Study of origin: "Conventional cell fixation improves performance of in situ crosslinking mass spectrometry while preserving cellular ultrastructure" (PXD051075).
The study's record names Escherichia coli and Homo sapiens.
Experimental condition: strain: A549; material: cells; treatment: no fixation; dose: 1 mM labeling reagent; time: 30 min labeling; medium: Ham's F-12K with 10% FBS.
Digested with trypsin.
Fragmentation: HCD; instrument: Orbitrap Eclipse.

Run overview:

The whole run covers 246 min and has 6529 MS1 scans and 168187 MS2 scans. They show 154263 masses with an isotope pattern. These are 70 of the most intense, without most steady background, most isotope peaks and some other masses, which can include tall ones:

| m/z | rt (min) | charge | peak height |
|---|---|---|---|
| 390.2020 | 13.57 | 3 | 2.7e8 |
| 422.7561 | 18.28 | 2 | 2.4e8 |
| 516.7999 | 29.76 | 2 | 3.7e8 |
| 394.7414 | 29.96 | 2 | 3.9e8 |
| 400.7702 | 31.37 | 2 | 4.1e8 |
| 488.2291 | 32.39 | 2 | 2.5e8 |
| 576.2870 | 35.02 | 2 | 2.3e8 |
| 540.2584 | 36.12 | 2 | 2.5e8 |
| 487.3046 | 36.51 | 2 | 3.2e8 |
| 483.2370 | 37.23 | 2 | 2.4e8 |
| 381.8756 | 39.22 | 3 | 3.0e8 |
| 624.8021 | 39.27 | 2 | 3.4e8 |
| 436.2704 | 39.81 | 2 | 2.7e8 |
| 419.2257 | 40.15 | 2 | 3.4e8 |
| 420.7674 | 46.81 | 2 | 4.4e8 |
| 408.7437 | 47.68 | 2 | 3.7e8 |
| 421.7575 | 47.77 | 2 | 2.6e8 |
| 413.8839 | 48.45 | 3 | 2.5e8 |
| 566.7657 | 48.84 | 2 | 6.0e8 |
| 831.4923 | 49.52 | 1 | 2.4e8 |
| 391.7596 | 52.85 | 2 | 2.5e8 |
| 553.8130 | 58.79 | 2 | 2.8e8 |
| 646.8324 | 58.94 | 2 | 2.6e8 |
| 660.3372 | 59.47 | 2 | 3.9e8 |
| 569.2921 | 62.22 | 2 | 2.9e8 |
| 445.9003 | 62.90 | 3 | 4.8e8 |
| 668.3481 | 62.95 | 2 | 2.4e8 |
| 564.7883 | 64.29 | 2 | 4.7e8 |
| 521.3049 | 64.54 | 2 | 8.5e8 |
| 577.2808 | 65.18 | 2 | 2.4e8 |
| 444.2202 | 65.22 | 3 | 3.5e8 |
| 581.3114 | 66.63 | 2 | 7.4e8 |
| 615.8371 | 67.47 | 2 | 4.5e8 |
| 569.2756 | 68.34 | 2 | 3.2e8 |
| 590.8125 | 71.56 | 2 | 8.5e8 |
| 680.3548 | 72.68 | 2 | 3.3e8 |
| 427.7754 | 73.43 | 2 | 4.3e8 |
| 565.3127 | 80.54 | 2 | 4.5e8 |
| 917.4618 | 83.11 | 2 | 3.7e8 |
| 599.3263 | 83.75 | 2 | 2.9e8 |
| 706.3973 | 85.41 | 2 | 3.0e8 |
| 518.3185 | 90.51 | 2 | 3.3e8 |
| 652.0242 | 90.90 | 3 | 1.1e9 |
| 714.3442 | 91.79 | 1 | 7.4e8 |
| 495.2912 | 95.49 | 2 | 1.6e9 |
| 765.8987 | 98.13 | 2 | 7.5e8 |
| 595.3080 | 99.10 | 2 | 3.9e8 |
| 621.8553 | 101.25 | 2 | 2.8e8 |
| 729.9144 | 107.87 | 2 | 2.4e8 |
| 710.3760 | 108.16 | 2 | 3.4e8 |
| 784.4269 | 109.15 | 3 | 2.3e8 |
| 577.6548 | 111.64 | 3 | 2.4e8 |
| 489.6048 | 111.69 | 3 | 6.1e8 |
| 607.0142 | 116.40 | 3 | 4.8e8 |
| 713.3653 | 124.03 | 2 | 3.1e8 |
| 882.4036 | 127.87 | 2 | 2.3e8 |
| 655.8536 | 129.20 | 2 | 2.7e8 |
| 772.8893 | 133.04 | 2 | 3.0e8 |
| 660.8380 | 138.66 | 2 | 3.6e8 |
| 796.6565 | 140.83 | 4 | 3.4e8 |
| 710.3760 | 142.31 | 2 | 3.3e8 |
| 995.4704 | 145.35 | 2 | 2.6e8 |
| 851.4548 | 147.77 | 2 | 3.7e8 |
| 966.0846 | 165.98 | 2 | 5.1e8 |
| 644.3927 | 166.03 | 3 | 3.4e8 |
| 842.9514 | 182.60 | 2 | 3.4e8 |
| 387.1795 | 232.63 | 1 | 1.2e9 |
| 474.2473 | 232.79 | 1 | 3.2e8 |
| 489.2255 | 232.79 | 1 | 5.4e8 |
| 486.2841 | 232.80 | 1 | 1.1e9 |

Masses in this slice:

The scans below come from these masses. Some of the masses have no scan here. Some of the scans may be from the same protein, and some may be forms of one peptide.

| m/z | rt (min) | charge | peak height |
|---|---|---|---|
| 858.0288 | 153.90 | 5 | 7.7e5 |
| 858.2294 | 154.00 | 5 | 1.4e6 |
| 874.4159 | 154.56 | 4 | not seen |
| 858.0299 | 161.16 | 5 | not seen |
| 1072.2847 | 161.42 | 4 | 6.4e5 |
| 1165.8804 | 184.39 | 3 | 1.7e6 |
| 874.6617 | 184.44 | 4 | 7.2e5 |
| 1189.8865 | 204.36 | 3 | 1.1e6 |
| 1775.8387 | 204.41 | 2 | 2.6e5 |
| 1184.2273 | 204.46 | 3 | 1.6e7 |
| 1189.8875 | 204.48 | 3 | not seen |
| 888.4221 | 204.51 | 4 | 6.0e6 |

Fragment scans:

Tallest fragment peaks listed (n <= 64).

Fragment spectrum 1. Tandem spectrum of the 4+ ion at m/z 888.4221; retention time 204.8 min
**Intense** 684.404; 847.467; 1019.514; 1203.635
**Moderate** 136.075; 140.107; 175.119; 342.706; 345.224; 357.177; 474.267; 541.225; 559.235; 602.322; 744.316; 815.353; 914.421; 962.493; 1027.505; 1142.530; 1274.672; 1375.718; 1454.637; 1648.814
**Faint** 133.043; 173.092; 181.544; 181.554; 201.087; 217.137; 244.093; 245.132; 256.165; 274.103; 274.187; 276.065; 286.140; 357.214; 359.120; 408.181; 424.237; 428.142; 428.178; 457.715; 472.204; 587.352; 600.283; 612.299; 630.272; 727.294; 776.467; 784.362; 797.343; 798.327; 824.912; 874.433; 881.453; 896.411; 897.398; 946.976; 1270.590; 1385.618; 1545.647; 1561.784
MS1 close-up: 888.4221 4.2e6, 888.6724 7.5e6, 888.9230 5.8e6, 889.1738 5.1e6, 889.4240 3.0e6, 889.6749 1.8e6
Sequence: AEGSDVANAVLDGADC[Carbamidomethyl]IMLSGETAK[Propionyl]GDYPLEAVR, probability 0.90
Source protein: Pyruvate kinase PKM (PKM, P14618)
Identified fragments: 1019.51 y9; 684.40 y6; 847.47 y7; 1203.64 y10; 914.42 b10; 815.35 b9; 962.49 y8; 345.22 y3; 1274.67 y11; 175.12 y1; 342.71 y6²⁺; 1027.51 b11; 357.18 int K[Propionyl]GD; 559.24 b6; 1375.72 y12; 602.32 y10²⁺; 541.23 b6-H2O; 136.08 immonium Y; 744.32 b8; 474.27 y4; 1648.81 y15; 1142.53 b12; 897.40 b10-NH3; 1545.65 b16; 1385.62 b15; 798.33 b9-NH3; 587.35 y5; 217.14 int IM-CO; 359.12 int DGAD; 1561.78 y14; 727.29 b8-NH3; 896.41 b10-H2O; 630.27 b7; 274.10 int EGS; 201.09 b2; 133.04 immonium C(cam); 173.09 a2; 881.45 y16²⁺; 286.14 int DVA; 244.09 int DGA; 797.34 b9-H2O; 245.13 int IM; 274.19 y2; 256.17 int AK[Propionyl]; 276.07 int DC[Carbamidomethyl]; 357.21 int TAK[Propionyl]; 946.98 y17²⁺; 824.91 y15²⁺; 424.24 y7²⁺; 1270.59 b14

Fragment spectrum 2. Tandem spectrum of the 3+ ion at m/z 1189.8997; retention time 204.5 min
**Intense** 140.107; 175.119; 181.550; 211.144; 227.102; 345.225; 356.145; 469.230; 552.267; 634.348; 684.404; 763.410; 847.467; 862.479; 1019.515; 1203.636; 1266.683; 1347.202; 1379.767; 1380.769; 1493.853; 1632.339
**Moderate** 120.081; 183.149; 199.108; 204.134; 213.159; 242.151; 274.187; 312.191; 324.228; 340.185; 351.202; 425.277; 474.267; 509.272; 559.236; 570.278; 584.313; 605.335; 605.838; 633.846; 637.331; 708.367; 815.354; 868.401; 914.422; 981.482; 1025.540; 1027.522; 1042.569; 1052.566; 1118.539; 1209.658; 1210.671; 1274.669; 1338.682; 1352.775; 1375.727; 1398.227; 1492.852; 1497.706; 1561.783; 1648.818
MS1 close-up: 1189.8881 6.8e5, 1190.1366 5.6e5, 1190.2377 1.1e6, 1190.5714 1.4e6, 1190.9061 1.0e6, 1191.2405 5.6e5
Sequence: AEGSDVANAVLDGADC[Carbamidomethyl]IM[Oxidation]LSGETAK[Propionyl]GDYPLEAVR via the M+1 peak, probability 0.40
Source protein: Pyruvate kinase PKM (PKM, P14618), if the peptide is right
Identified fragments: 1019.52 y9; 684.40 y6; 847.47 y7; 345.23 y3; 175.12 y1; 1203.64 y10; 1375.73 y12; 1274.67 y11; 914.42 b10; 1561.78 y14; 1648.82 y15; 474.27 y4; 274.19 y2; 815.35 b9; 559.24 b6; 340.19 int PLE

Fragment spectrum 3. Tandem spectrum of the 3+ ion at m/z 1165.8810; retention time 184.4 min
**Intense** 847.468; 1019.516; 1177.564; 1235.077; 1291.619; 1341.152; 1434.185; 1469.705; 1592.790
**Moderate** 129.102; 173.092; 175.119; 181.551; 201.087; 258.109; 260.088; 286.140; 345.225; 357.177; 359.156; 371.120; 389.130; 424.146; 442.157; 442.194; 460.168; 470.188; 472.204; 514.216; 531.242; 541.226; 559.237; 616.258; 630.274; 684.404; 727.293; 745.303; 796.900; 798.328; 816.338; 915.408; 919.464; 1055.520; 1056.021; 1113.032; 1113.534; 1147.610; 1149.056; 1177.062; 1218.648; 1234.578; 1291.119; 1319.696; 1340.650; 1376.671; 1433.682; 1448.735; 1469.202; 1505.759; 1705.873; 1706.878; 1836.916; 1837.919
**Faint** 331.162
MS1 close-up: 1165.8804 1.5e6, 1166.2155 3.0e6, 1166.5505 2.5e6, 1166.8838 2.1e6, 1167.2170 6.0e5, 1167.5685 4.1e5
Compared with scan 1, this peptide measures about 55.04 Da lighter. The peaks in common include that scan's b2, b6, b7, y1, y3, y6, y7 and y9.
Sequence: AEGSDVAN[Deamidated]AVLDGADC[Carbamidomethyl]IMLSGETAKGDYPLEAVR, probability 0.98
Source protein: Pyruvate kinase PKM (PKM, P14618)
Identified fragments: 847.47 y7; 1177.56 y22²⁺ isotope; 1235.08 y23²⁺ isotope; 1019.52 y9; 1592.79 y15; 1341.15 y25²⁺ isotope; 1434.19 y27²⁺ isotope; 684.40 y6; 1505.76 y14; 1291.12 y24²⁺; 1177.06 y22²⁺; 460.17 b5; 201.09 b2; 541.23 b6-H2O; 1706.88 y16 isotope; 1234.58 y23²⁺; 442.16 b5-H2O; 559.24 b6; 1056.02 y19²⁺ isotope; 1837.92 y17 isotope; 1319.70 y12; 175.12 y1; 357.18 int VAN[Deamidated]A; 345.23 y3; 1705.87 y16; 258.11 b3; 816.34 b9; 1836.92 y17; 745.30 b8; 1147.61 y10; 1218.65 y11; 286.14 int DVA; 1433.68 y27²⁺; 1113.53 y20²⁺ isotope; 1340.65 y25²⁺; 1469.20 y28²⁺; 915.41 b10; 173.09 a2; 531.24 a6; 798.33 b9-H2O; 630.27 b7; 1055.52 y19²⁺; 727.29 b8-H2O; 1448.74 y13; 359.16 int GSDV; 260.09 int GSD; 796.90 y15²⁺; 1113.03 y20²⁺; 389.13 int EGSD

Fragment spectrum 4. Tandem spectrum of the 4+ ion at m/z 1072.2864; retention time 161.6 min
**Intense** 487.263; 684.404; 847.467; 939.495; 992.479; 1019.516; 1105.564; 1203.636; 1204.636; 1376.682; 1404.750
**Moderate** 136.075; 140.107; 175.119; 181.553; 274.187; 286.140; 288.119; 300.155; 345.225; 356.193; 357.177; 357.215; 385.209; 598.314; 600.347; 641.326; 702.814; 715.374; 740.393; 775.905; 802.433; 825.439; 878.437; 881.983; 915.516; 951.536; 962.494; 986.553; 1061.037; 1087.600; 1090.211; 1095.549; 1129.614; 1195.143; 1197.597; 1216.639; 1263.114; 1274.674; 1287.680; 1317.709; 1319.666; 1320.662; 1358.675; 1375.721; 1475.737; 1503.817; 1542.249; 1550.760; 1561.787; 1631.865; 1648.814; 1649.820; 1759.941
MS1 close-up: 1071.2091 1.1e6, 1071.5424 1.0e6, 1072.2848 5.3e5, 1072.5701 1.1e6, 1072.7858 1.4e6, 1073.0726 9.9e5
Against scan 1, this peptide measures about 735.46 Da heavier. Recurring here: that scan's y7, y8, y9, y10, y11, y12, y14 and y15.
Sequence: KPRPTRAEGSDVANAVLDGADC[Carbamidomethyl]IMLSGETAK[Propionyl]GDYPLEAVR, probability 0.90
Source protein: Pyruvate kinase PKM (PKM, P14618)
Identified fragments: 1019.52 y9; 1204.64 y10 isotope; 684.40 y6; 847.47 y7; 1203.64 y10; 939.50 b18²⁺; 825.44 b16²⁺; 1061.04 b21²⁺; 1274.67 y11; 740.39 b14²⁺; 286.14 int DVA; 345.23 y3; 175.12 y1; 1375.72 y12; 1561.79 y14; 1631.87 b16-H2O; 1263.11 b24²⁺; 962.49 y8; 1649.82 y15 isotope; 881.98 b17²⁺; 1648.81 y15; 136.08 immonium Y; 775.91 b15²⁺; 598.31 b11²⁺; 1197.60 b23²⁺; 288.12 int GET; 1542.25 b30²⁺; 385.21 int VLDG; 1319.67 b25²⁺; 357.18 int K[Propionyl]GD; 300.16 int EAV; 357.22 int TAK[Propionyl]; 274.19 y2; 356.19 int VANA

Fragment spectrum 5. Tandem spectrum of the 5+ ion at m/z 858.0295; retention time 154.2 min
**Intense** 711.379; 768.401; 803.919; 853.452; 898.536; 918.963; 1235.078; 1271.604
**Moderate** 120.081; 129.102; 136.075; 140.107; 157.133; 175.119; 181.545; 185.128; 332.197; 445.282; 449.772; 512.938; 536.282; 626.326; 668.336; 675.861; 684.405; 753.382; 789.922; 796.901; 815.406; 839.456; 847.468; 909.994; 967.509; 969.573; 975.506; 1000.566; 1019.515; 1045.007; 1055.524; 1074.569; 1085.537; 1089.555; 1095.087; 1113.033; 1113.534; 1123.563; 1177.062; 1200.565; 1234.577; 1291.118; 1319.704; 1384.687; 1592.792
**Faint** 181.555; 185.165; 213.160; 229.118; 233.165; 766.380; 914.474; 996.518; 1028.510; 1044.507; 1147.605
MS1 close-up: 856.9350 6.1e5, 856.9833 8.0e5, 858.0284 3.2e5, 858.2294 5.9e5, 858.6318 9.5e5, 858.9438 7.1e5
Same neutral mass as scan 4, at another charge, but 7 min earlier. A modification may sit on another residue here, which would move the fragments between the two sites. Recurring here: that scan's y1, y6, y7 and y9.
Sequence: [Propionyl]-KPRPTRAEGSDVANAVLDGADC[Carbamidomethyl]IMLSGETAKGDYPLEAVR, probability 0.60 or K[Propionyl]PRPTRAEGSDVANAVLDGADC[Carbamidomethyl]IMLSGETAKGDYPLEAVR, probability 0.20
The fragments leave the site open.
Source protein: Pyruvate kinase PKM (PKM, P14618)
Identified fragments for the first candidate: 803.92 b15²⁺; 853.45 b16²⁺; 768.40 b14²⁺; 1235.08 y23²⁺ isotope; 711.38 b13²⁺; 918.96 y17²⁺; 1113.53 y20²⁺ isotope; 1234.58 y23²⁺; 1291.12 b24²⁺; 626.33 b11²⁺; 675.86 b12²⁺; 536.28 b15³⁺; 1113.03 y20²⁺; 1177.06 y22²⁺; 1019.52 y9; 909.99 b17²⁺; 847.47 y7; 796.90 y15²⁺; 1055.52 y19²⁺; 967.51 b18²⁺; 975.51 y18²⁺; 136.08 immonium Y; 684.41 y6; 175.12 y1; 157.13 a1; 1319.70 y12; 1592.79 y15; 753.38 y14²⁺; 185.13 b1; 185.17 int VL-CO; 1147.61 y10; 229.12 int LD; 213.16 int VL

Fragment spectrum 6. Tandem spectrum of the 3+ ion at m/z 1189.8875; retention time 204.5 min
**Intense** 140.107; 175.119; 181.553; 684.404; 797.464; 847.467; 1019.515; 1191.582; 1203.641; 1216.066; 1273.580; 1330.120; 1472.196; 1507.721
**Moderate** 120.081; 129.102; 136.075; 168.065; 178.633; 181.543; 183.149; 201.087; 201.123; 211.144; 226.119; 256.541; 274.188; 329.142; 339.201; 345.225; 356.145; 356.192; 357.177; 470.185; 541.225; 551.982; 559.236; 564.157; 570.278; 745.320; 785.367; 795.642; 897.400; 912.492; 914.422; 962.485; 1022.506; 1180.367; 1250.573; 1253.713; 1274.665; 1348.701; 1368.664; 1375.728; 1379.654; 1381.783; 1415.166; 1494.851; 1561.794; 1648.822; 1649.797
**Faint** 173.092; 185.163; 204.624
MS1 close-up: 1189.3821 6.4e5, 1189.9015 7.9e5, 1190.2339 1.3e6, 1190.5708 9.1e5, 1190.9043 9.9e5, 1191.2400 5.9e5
Sequence: AEGSDVANAVLDGADC[Carbamidomethyl]IM[Oxidation]LSGETAK[Propionyl]GDYPLEAVR via the M+1 peak, probability 0.25 or AEGSDVAN[Deamidated]AVLDGADC[Carbamidomethyl]IM[Oxidation]LSGETAK[Propionyl]GDYPLEAVR, probability 0.15
A deamidated peptide is hard to tell from a heavier isotope of the unmodified one.
Source protein: Pyruvate kinase PKM (PKM, P14618), if the peptide is right
Identified fragments for the first candidate: 847.47 y7; 1019.52 y9; 684.40 y6; 175.12 y1; 1203.64 y10; 345.23 y3; 1274.67 y11; 541.23 b6-H2O; 1375.73 y12; 1648.82 y15; 136.08 immonium Y; 1561.79 y14; 897.40 b10-NH3; 201.09 b2; 559.24 b6; 914.42 b10; 274.19 y2; 356.19 int VANA; 357.18 int K[Propionyl]GD; 173.09 a2

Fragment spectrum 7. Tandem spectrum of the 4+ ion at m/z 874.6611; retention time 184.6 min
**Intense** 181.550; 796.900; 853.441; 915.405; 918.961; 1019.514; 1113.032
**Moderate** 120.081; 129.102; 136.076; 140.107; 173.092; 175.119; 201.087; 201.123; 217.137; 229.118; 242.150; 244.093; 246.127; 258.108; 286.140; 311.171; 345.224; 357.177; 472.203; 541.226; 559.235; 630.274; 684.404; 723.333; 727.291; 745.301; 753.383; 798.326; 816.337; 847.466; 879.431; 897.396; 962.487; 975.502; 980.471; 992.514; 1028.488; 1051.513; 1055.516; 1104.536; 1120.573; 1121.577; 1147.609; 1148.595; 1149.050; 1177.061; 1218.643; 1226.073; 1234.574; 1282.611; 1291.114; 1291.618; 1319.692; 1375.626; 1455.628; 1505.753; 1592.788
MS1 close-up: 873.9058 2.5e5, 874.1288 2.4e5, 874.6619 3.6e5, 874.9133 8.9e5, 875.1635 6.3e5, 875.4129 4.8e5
Same neutral mass as scan 3, in a different charge state and at about the same time. The peaks in common include that scan's y14, y15, y15²⁺, y19²⁺, y20²⁺, y22²⁺, y23²⁺ and y24²⁺.
Sequence: AEGSDVAN[Deamidated]AVLDGADC[Carbamidomethyl]IMLSGETAKGDYPLEAVR, probability 0.99
Source protein: Pyruvate kinase PKM (PKM, P14618)
Identified fragments: 918.96 y17²⁺; 796.90 y15²⁺; 853.44 y16²⁺; 1019.51 y9; 915.41 b10; 1113.03 y20²⁺; 684.40 y6; 1234.57 y23²⁺; 975.50 y18²⁺; 753.38 y14²⁺; 847.47 y7; 1177.06 y22²⁺; 1055.52 y19²⁺; 1291.62 y24²⁺ isotope; 816.34 b9; 175.12 y1; 1147.61 y10; 559.24 b6; 745.30 b8; 286.14 int DVA; 136.08 immonium Y; 357.18 int VAN[Deamidated]A; 541.23 b6-H2O; 1028.49 b11; 1291.11 y24²⁺; 345.22 y3; 1319.69 y12; 229.12 int LD; 201.12 int LS; 244.09 int DGA; 897.40 b10-H2O; 1592.79 y15; 1505.75 y14; 798.33 b9-H2O; 962.49 y8; 201.09 b2; 1218.64 y11; 258.11 b3; 727.29 b8-H2O; 173.09 a2; 630.27 b7; 1282.61 y24-NH3²⁺

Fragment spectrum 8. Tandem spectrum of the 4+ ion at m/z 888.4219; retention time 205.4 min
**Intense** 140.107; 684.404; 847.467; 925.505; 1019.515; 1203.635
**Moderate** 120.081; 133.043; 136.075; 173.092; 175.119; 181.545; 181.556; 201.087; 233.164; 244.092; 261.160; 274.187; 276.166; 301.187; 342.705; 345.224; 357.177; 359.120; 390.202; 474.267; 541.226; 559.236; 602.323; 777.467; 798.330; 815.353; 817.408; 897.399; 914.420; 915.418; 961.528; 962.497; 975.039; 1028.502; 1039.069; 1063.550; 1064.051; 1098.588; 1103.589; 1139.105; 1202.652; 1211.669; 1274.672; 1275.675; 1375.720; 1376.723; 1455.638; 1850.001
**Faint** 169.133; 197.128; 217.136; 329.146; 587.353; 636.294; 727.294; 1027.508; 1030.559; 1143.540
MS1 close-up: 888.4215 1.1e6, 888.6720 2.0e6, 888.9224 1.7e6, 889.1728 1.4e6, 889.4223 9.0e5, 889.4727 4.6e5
Same precursor as scan 1. Shared peaks include scan 1's y6²⁺, y7, y8, y9, y10, y10²⁺, y11 and y12.
Sequence: AEGSDVANAVLDGADC[Carbamidomethyl]IMLSGETAK[Propionyl]GDYPLEAVR, probability 0.90
Source protein: Pyruvate kinase PKM (PKM, P14618)
Identified fragments: 1019.52 y9; 684.40 y6; 1203.64 y10; 847.47 y7; 175.12 y1; 342.71 y6²⁺; 345.22 y3; 915.42 b10 isotope; 914.42 b10; 962.50 y8; 815.35 b9; 1275.68 y11 isotope; 136.08 immonium Y; 1274.67 y11; 474.27 y4; 1376.72 y12 isotope; 357.18 int K[Propionyl]GD; 559.24 b6; 201.09 b2; 244.09 int DGA; 173.09 a2; 274.19 y2; 541.23 b6-H2O; 897.40 b10-NH3; 1375.72 y12; 798.33 b9-NH3; 133.04 immonium C(cam); 359.12 int DGAD; 602.32 y10²⁺; 587.35 y5; 1027.51 b11; 727.29 b8-NH3

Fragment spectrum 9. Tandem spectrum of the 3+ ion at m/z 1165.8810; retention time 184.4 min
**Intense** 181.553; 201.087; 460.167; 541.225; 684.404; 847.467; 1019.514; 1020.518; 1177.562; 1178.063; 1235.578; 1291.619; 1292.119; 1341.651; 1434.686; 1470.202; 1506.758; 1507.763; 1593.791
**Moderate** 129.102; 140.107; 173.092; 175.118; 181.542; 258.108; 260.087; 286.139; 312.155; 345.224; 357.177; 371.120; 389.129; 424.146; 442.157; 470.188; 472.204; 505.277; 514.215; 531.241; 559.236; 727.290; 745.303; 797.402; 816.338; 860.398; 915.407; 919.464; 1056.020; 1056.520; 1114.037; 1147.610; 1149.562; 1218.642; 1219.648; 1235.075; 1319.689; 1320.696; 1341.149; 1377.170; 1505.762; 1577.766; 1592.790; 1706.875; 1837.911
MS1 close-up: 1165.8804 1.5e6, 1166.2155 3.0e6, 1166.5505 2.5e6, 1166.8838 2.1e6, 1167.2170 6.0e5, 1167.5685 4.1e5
Sequence: no confident match

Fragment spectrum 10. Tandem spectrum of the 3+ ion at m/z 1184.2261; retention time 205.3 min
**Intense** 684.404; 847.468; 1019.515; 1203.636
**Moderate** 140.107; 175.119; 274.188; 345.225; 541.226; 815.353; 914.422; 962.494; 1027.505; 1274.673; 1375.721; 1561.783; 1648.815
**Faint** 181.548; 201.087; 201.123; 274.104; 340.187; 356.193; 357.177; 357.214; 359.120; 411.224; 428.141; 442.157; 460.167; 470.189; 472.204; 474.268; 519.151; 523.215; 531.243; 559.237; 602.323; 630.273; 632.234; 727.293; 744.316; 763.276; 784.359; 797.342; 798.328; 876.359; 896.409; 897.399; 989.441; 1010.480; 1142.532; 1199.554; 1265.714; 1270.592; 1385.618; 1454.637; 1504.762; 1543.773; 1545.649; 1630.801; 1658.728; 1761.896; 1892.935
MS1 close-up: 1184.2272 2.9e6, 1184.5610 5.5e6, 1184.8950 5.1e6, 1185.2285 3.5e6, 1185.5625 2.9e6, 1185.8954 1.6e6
The same neutral mass as scan 8, in a different charge state and at about the same time. The peaks in common include that scan's y6, y7, y8, y9, y10, y10²⁺, y11 and y12.
Sequence: AEGSDVANAVLDGADC[Carbamidomethyl]IMLSGETAK[Propionyl]GDYPLEAVR, probability 0.90
Source protein: Pyruvate kinase PKM (PKM, P14618)
Identified fragments: 1019.52 y9; 684.40 y6; 847.47 y7; 1203.64 y10; 1274.67 y11; 1561.78 y14; 1648.82 y15; 1375.72 y12; 345.23 y3; 175.12 y1; 815.35 b9; 962.49 y8; 914.42 b10; 1027.51 b11; 541.23 b6-H2O; 274.19 y2; 474.27 y4; 798.33 b9-NH3; 1761.90 y16; 357.18 int K[Propionyl]GD; 897.40 b10-NH3; 559.24 b6; 727.29 b8-NH3; 1504.76 y13; 1630.80 y15-H2O; 630.27 b7; 744.32 b8; 1142.53 b12; 602.32 y10²⁺; 1385.62 b15; 1892.94 y17; 1545.65 b16; 896.41 b10-H2O; 411.22 int PLEA; 340.19 int PLE; 460.17 b5; 442.16 b5-H2O; 1543.77 y14-H2O; 359.12 int DGAD; 1270.59 b14; 797.34 b9-H2O; 1199.55 b13; 1010.48 b11-NH3; 1658.73 b17; 356.19 int VANA; 201.12 int LS; 531.24 a6; 357.21 int TAK[Propionyl]; 274.10 int EGS; 201.09 b2

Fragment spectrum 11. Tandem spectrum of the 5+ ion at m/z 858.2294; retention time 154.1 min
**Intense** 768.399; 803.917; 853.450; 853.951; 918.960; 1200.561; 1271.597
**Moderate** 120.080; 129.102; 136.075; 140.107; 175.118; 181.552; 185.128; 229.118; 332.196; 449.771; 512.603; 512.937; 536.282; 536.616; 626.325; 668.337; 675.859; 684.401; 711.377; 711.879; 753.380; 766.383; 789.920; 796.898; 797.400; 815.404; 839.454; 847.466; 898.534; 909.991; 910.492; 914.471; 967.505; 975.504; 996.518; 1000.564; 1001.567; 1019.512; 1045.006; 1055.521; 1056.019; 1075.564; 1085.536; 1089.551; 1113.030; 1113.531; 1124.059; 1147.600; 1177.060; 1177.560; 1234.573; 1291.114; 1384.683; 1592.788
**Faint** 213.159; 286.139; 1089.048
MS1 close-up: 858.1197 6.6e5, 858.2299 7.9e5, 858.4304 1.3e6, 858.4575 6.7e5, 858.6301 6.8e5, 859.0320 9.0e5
Sequence: [Propionyl]-KPRPTRAEGSDVANAVLDGADC[Carbamidomethyl]IMLSGETAKGDYPLEAVR via the M+1 peak, probability 0.50 or K[Propionyl]PRPTRAEGSDVANAVLDGADC[Carbamidomethyl]IMLSGETAKGDYPLEAVR via the M+1 peak, probability 0.25
The fragments leave the site open.
Source protein: Pyruvate kinase PKM (PKM, P14618), if the peptide is right
Identified fragments for the first candidate: 803.92 b15²⁺; 853.95 b16²⁺ isotope; 853.45 b16²⁺; 768.40 b14²⁺; 918.96 y17²⁺; 711.88 b13²⁺ isotope; 711.38 b13²⁺; 1113.53 y20²⁺ isotope; 1177.56 y22²⁺ isotope; 1234.57 y23²⁺; 675.86 b12²⁺; 1019.51 y9; 626.33 b11²⁺; 910.49 b17²⁺ isotope; 1291.11 b24²⁺; 847.47 y7; 536.62 b15³⁺ isotope; 1113.03 y20²⁺; 797.40 y15²⁺ isotope; 796.90 y15²⁺; 967.51 b18²⁺; 1177.06 y22²⁺; 1056.02 y19²⁺ isotope; 536.28 b15³⁺; 909.99 b17²⁺; 684.40 y6; 753.38 y14²⁺; 175.12 y1; 1089.55 b21²⁺ isotope; 512.94 b14³⁺ isotope; 975.50 y18²⁺; 185.13 b1; 1592.79 y15; 136.08 immonium Y; 1055.52 y19²⁺; 1147.60 y10; 512.60 b14³⁺; 229.12 int LD; 213.16 int VL; 286.14 int DVA; 1089.05 b21²⁺

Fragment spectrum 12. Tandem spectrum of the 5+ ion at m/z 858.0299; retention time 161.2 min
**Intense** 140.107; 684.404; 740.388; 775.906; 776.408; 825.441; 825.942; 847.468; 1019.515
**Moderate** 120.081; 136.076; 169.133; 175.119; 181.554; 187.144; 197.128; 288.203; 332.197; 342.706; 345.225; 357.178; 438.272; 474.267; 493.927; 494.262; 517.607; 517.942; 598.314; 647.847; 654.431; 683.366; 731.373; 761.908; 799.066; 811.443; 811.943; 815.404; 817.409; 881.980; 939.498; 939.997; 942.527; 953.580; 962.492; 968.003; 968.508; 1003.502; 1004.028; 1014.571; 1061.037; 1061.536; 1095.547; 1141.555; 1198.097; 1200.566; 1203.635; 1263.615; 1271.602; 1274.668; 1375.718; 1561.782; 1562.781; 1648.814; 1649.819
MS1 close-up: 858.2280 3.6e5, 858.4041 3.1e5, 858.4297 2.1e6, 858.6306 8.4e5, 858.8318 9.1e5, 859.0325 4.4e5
Same neutral mass as scan 4, in a different charge state and at about the same time. Shared peaks include scan 4's y7, y8, y9, y10, y11, y12, y14 and y15.
Sequence: KPRPTRAEGSDVANAVLDGADC[Carbamidomethyl]IMLSGETAK[Propionyl]GDYPLEAVR, probability 0.90
Source protein: Pyruvate kinase PKM (PKM, P14618)
Identified fragments: 776.41 b15²⁺ isotope; 825.94 b16²⁺ isotope; 1019.52 y9; 775.91 b15²⁺; 825.44 b16²⁺; 684.40 y6; 740.39 b14²⁺; 847.47 y7; 1203.64 y10; 881.98 b17²⁺; 940.00 b18²⁺ isotope; 1061.54 b21²⁺ isotope; 517.94 b15³⁺ isotope; 175.12 y1; 683.37 b13²⁺; 345.23 y3; 517.61 b15³⁺; 939.50 b18²⁺; 962.49 y8; 136.08 immonium Y; 598.31 b11²⁺; 968.51 b19²⁺ isotope; 494.26 b14³⁺ isotope; 1274.67 y11; 1375.72 y12; 342.71 y6²⁺; 1649.82 y15 isotope; 1562.78 y14 isotope; 647.85 b12²⁺; 1061.04 b21²⁺; 357.18 int K[Propionyl]GD; 1648.81 y15; 493.93 b14³⁺; 1561.78 y14; 474.27 y4; 968.00 b19²⁺

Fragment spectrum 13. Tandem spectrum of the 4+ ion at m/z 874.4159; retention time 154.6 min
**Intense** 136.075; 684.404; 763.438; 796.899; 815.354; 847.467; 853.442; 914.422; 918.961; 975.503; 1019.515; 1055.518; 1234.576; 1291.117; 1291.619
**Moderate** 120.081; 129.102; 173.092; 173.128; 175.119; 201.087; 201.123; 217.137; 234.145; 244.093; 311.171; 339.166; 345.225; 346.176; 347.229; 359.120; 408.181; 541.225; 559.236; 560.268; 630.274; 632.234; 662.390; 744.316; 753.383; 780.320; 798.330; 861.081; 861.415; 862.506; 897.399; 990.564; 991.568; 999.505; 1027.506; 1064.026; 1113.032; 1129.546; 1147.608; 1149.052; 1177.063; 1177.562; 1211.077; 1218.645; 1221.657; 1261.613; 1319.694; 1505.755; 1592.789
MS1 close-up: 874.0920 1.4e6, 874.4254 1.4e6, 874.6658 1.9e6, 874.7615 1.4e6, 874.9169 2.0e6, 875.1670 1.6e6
Relative to scan 7, the neutral mass is about 0.98 Da lighter. The peaks in common include that scan's y16²⁺, y17²⁺, y18²⁺, y19²⁺, y20²⁺, y22²⁺, y23²⁺ and y24²⁺. Shifted by that mass: scan 7's b8 to 744.32, b9 to 815.35, b10 to 914.42, b11 to 1027.51.
Sequence: AEGSDVANAVLDGADC[Carbamidomethyl]IMLSGETAKGDYPLEAVR, probability 0.99
Source protein: Pyruvate kinase PKM (PKM, P14618)
Identified fragments: 918.96 y17²⁺; 1019.52 y9; 1291.62 y24²⁺ isotope; 1234.58 y23²⁺; 853.44 y16²⁺; 815.35 b9; 796.90 y15²⁺; 847.47 y7; 914.42 b10; 684.40 y6; 136.08 immonium Y; 1291.12 y24²⁺; 975.50 y18²⁺; 1055.52 y19²⁺; 861.42 y24³⁺ isotope; 1113.03 y20²⁺; 753.38 y14²⁺; 1147.61 y10; 1592.79 y15; 1177.56 y22²⁺ isotope; 541.23 b6-H2O; 798.33 b9-NH3; 744.32 b8; 175.12 y1; 201.09 b2; 359.12 int DGAD; 897.40 b10-NH3; 1319.69 y12; 1505.76 y14; 1218.65 y11; 559.24 b6; 173.09 a2; 999.51 a11; 861.08 y24³⁺; 1027.51 b11; 244.09 int DGA; 345.23 y3; 1177.06 y22²⁺; 630.27 b7
Likely also present: VTYMEEERNFTTEQVTAMLLSK/3 at m/z 874.09, with 201.12 b2; 234.15 y2; 347.23 y3; 662.39 y6; 763.44 y7; 862.51 y8; 990.56 y9

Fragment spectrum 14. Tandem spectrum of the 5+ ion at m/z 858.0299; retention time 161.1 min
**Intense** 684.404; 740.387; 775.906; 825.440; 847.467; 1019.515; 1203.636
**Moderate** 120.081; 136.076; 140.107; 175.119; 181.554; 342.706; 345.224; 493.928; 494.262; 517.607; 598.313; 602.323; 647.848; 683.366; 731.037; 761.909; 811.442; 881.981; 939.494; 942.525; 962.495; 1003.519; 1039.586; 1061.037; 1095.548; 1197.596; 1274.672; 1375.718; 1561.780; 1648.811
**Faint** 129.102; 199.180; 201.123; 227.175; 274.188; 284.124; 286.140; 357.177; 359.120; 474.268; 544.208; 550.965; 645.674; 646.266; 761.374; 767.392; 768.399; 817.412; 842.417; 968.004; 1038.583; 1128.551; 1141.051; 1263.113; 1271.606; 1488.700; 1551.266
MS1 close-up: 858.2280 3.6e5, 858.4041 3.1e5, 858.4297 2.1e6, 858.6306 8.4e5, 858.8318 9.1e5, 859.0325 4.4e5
Same precursor as scan 12 and at about the same time. The peaks in common include that scan's y7, y8, y9, y10, y11, y12, y14 and y15.
Sequence: KPRPTRAEGSDVANAVLDGADC[Carbamidomethyl]IMLSGETAK[Propionyl]GDYPLEAVR, probability 0.90
Source protein: Pyruvate kinase PKM (PKM, P14618)
Identified fragments: 775.91 b15²⁺; 825.44 b16²⁺; 1019.52 y9; 740.39 b14²⁺; 684.40 y6; 1203.64 y10; 847.47 y7; 881.98 b17²⁺; 683.37 b13²⁺; 517.61 b15³⁺; 939.49 b18²⁺; 1061.04 b21²⁺; 962.50 y8; 175.12 y1; 1648.81 y15; 1274.67 y11; 494.26 b14³⁺ isotope; 493.93 b14³⁺; 598.31 b11²⁺; 1375.72 y12; 345.22 y3; 136.08 immonium Y; 342.71 y6²⁺; 602.32 y10²⁺; 1003.52 b20²⁺; 647.85 b12²⁺; 1197.60 b23²⁺; 1561.78 y14; 474.27 y4; 274.19 y2; 357.18 int K[Propionyl]GD; 968.00 b19²⁺; 842.42 b24³⁺; 201.12 int LS; 645.67 b19³⁺; 1141.05 b22²⁺; 1263.11 b24²⁺; 359.12 int DGAD; 286.14 int DVA; 767.39 b15-NH3²⁺

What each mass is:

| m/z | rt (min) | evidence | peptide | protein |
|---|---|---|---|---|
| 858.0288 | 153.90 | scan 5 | [Propionyl]-KPRPTRAEGSDVANAVLDGADC[Carbamidomethyl]IMLSGETAKGDYPLEAVR (site uncertain) | PKM |
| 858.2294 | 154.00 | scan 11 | [Propionyl]-KPRPTRAEGSDVANAVLDGADC[Carbamidomethyl]IMLSGETAKGDYPLEAVR via the M+1 peak (only a guess) | PKM, if the peptide is right |
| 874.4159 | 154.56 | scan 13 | AEGSDVANAVLDGADC[Carbamidomethyl]IMLSGETAKGDYPLEAVR | PKM |
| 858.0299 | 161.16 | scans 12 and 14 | KPRPTRAEGSDVANAVLDGADC[Carbamidomethyl]IMLSGETAK[Propionyl]GDYPLEAVR | PKM |
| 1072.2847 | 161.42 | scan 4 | KPRPTRAEGSDVANAVLDGADC[Carbamidomethyl]IMLSGETAK[Propionyl]GDYPLEAVR | PKM |
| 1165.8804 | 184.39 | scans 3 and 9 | AEGSDVAN[Deamidated]AVLDGADC[Carbamidomethyl]IMLSGETAKGDYPLEAVR | PKM |
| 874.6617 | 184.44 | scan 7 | AEGSDVAN[Deamidated]AVLDGADC[Carbamidomethyl]IMLSGETAKGDYPLEAVR | PKM |
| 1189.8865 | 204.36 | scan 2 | AEGSDVANAVLDGADC[Carbamidomethyl]IM[Oxidation]LSGETAK[Propionyl]GDYPLEAVR via the M+1 peak (only a guess) | PKM, if the peptide is right |
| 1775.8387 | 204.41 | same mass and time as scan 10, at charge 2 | AEGSDVANAVLDGADC[Carbamidomethyl]IMLSGETAK[Propionyl]GDYPLEAVR | PKM |
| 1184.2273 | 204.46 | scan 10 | AEGSDVANAVLDGADC[Carbamidomethyl]IMLSGETAK[Propionyl]GDYPLEAVR | PKM |
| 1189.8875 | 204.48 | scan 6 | AEGSDVANAVLDGADC[Carbamidomethyl]IM[Oxidation]LSGETAK[Propionyl]GDYPLEAVR via the M+1 peak (only a guess) | PKM, if the peptide is right |
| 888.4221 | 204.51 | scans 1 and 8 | AEGSDVANAVLDGADC[Carbamidomethyl]IMLSGETAK[Propionyl]GDYPLEAVR | PKM |

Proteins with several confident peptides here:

- Scans 1, 3, 4, 5, 7, 8, 10, 12, 13 and 14: 2 peptides of Pyruvate kinase PKM (PKM, P14618). These scans cover residues 337-376 of its 531 residues. Scans 2, 6 and 11 may belong here too.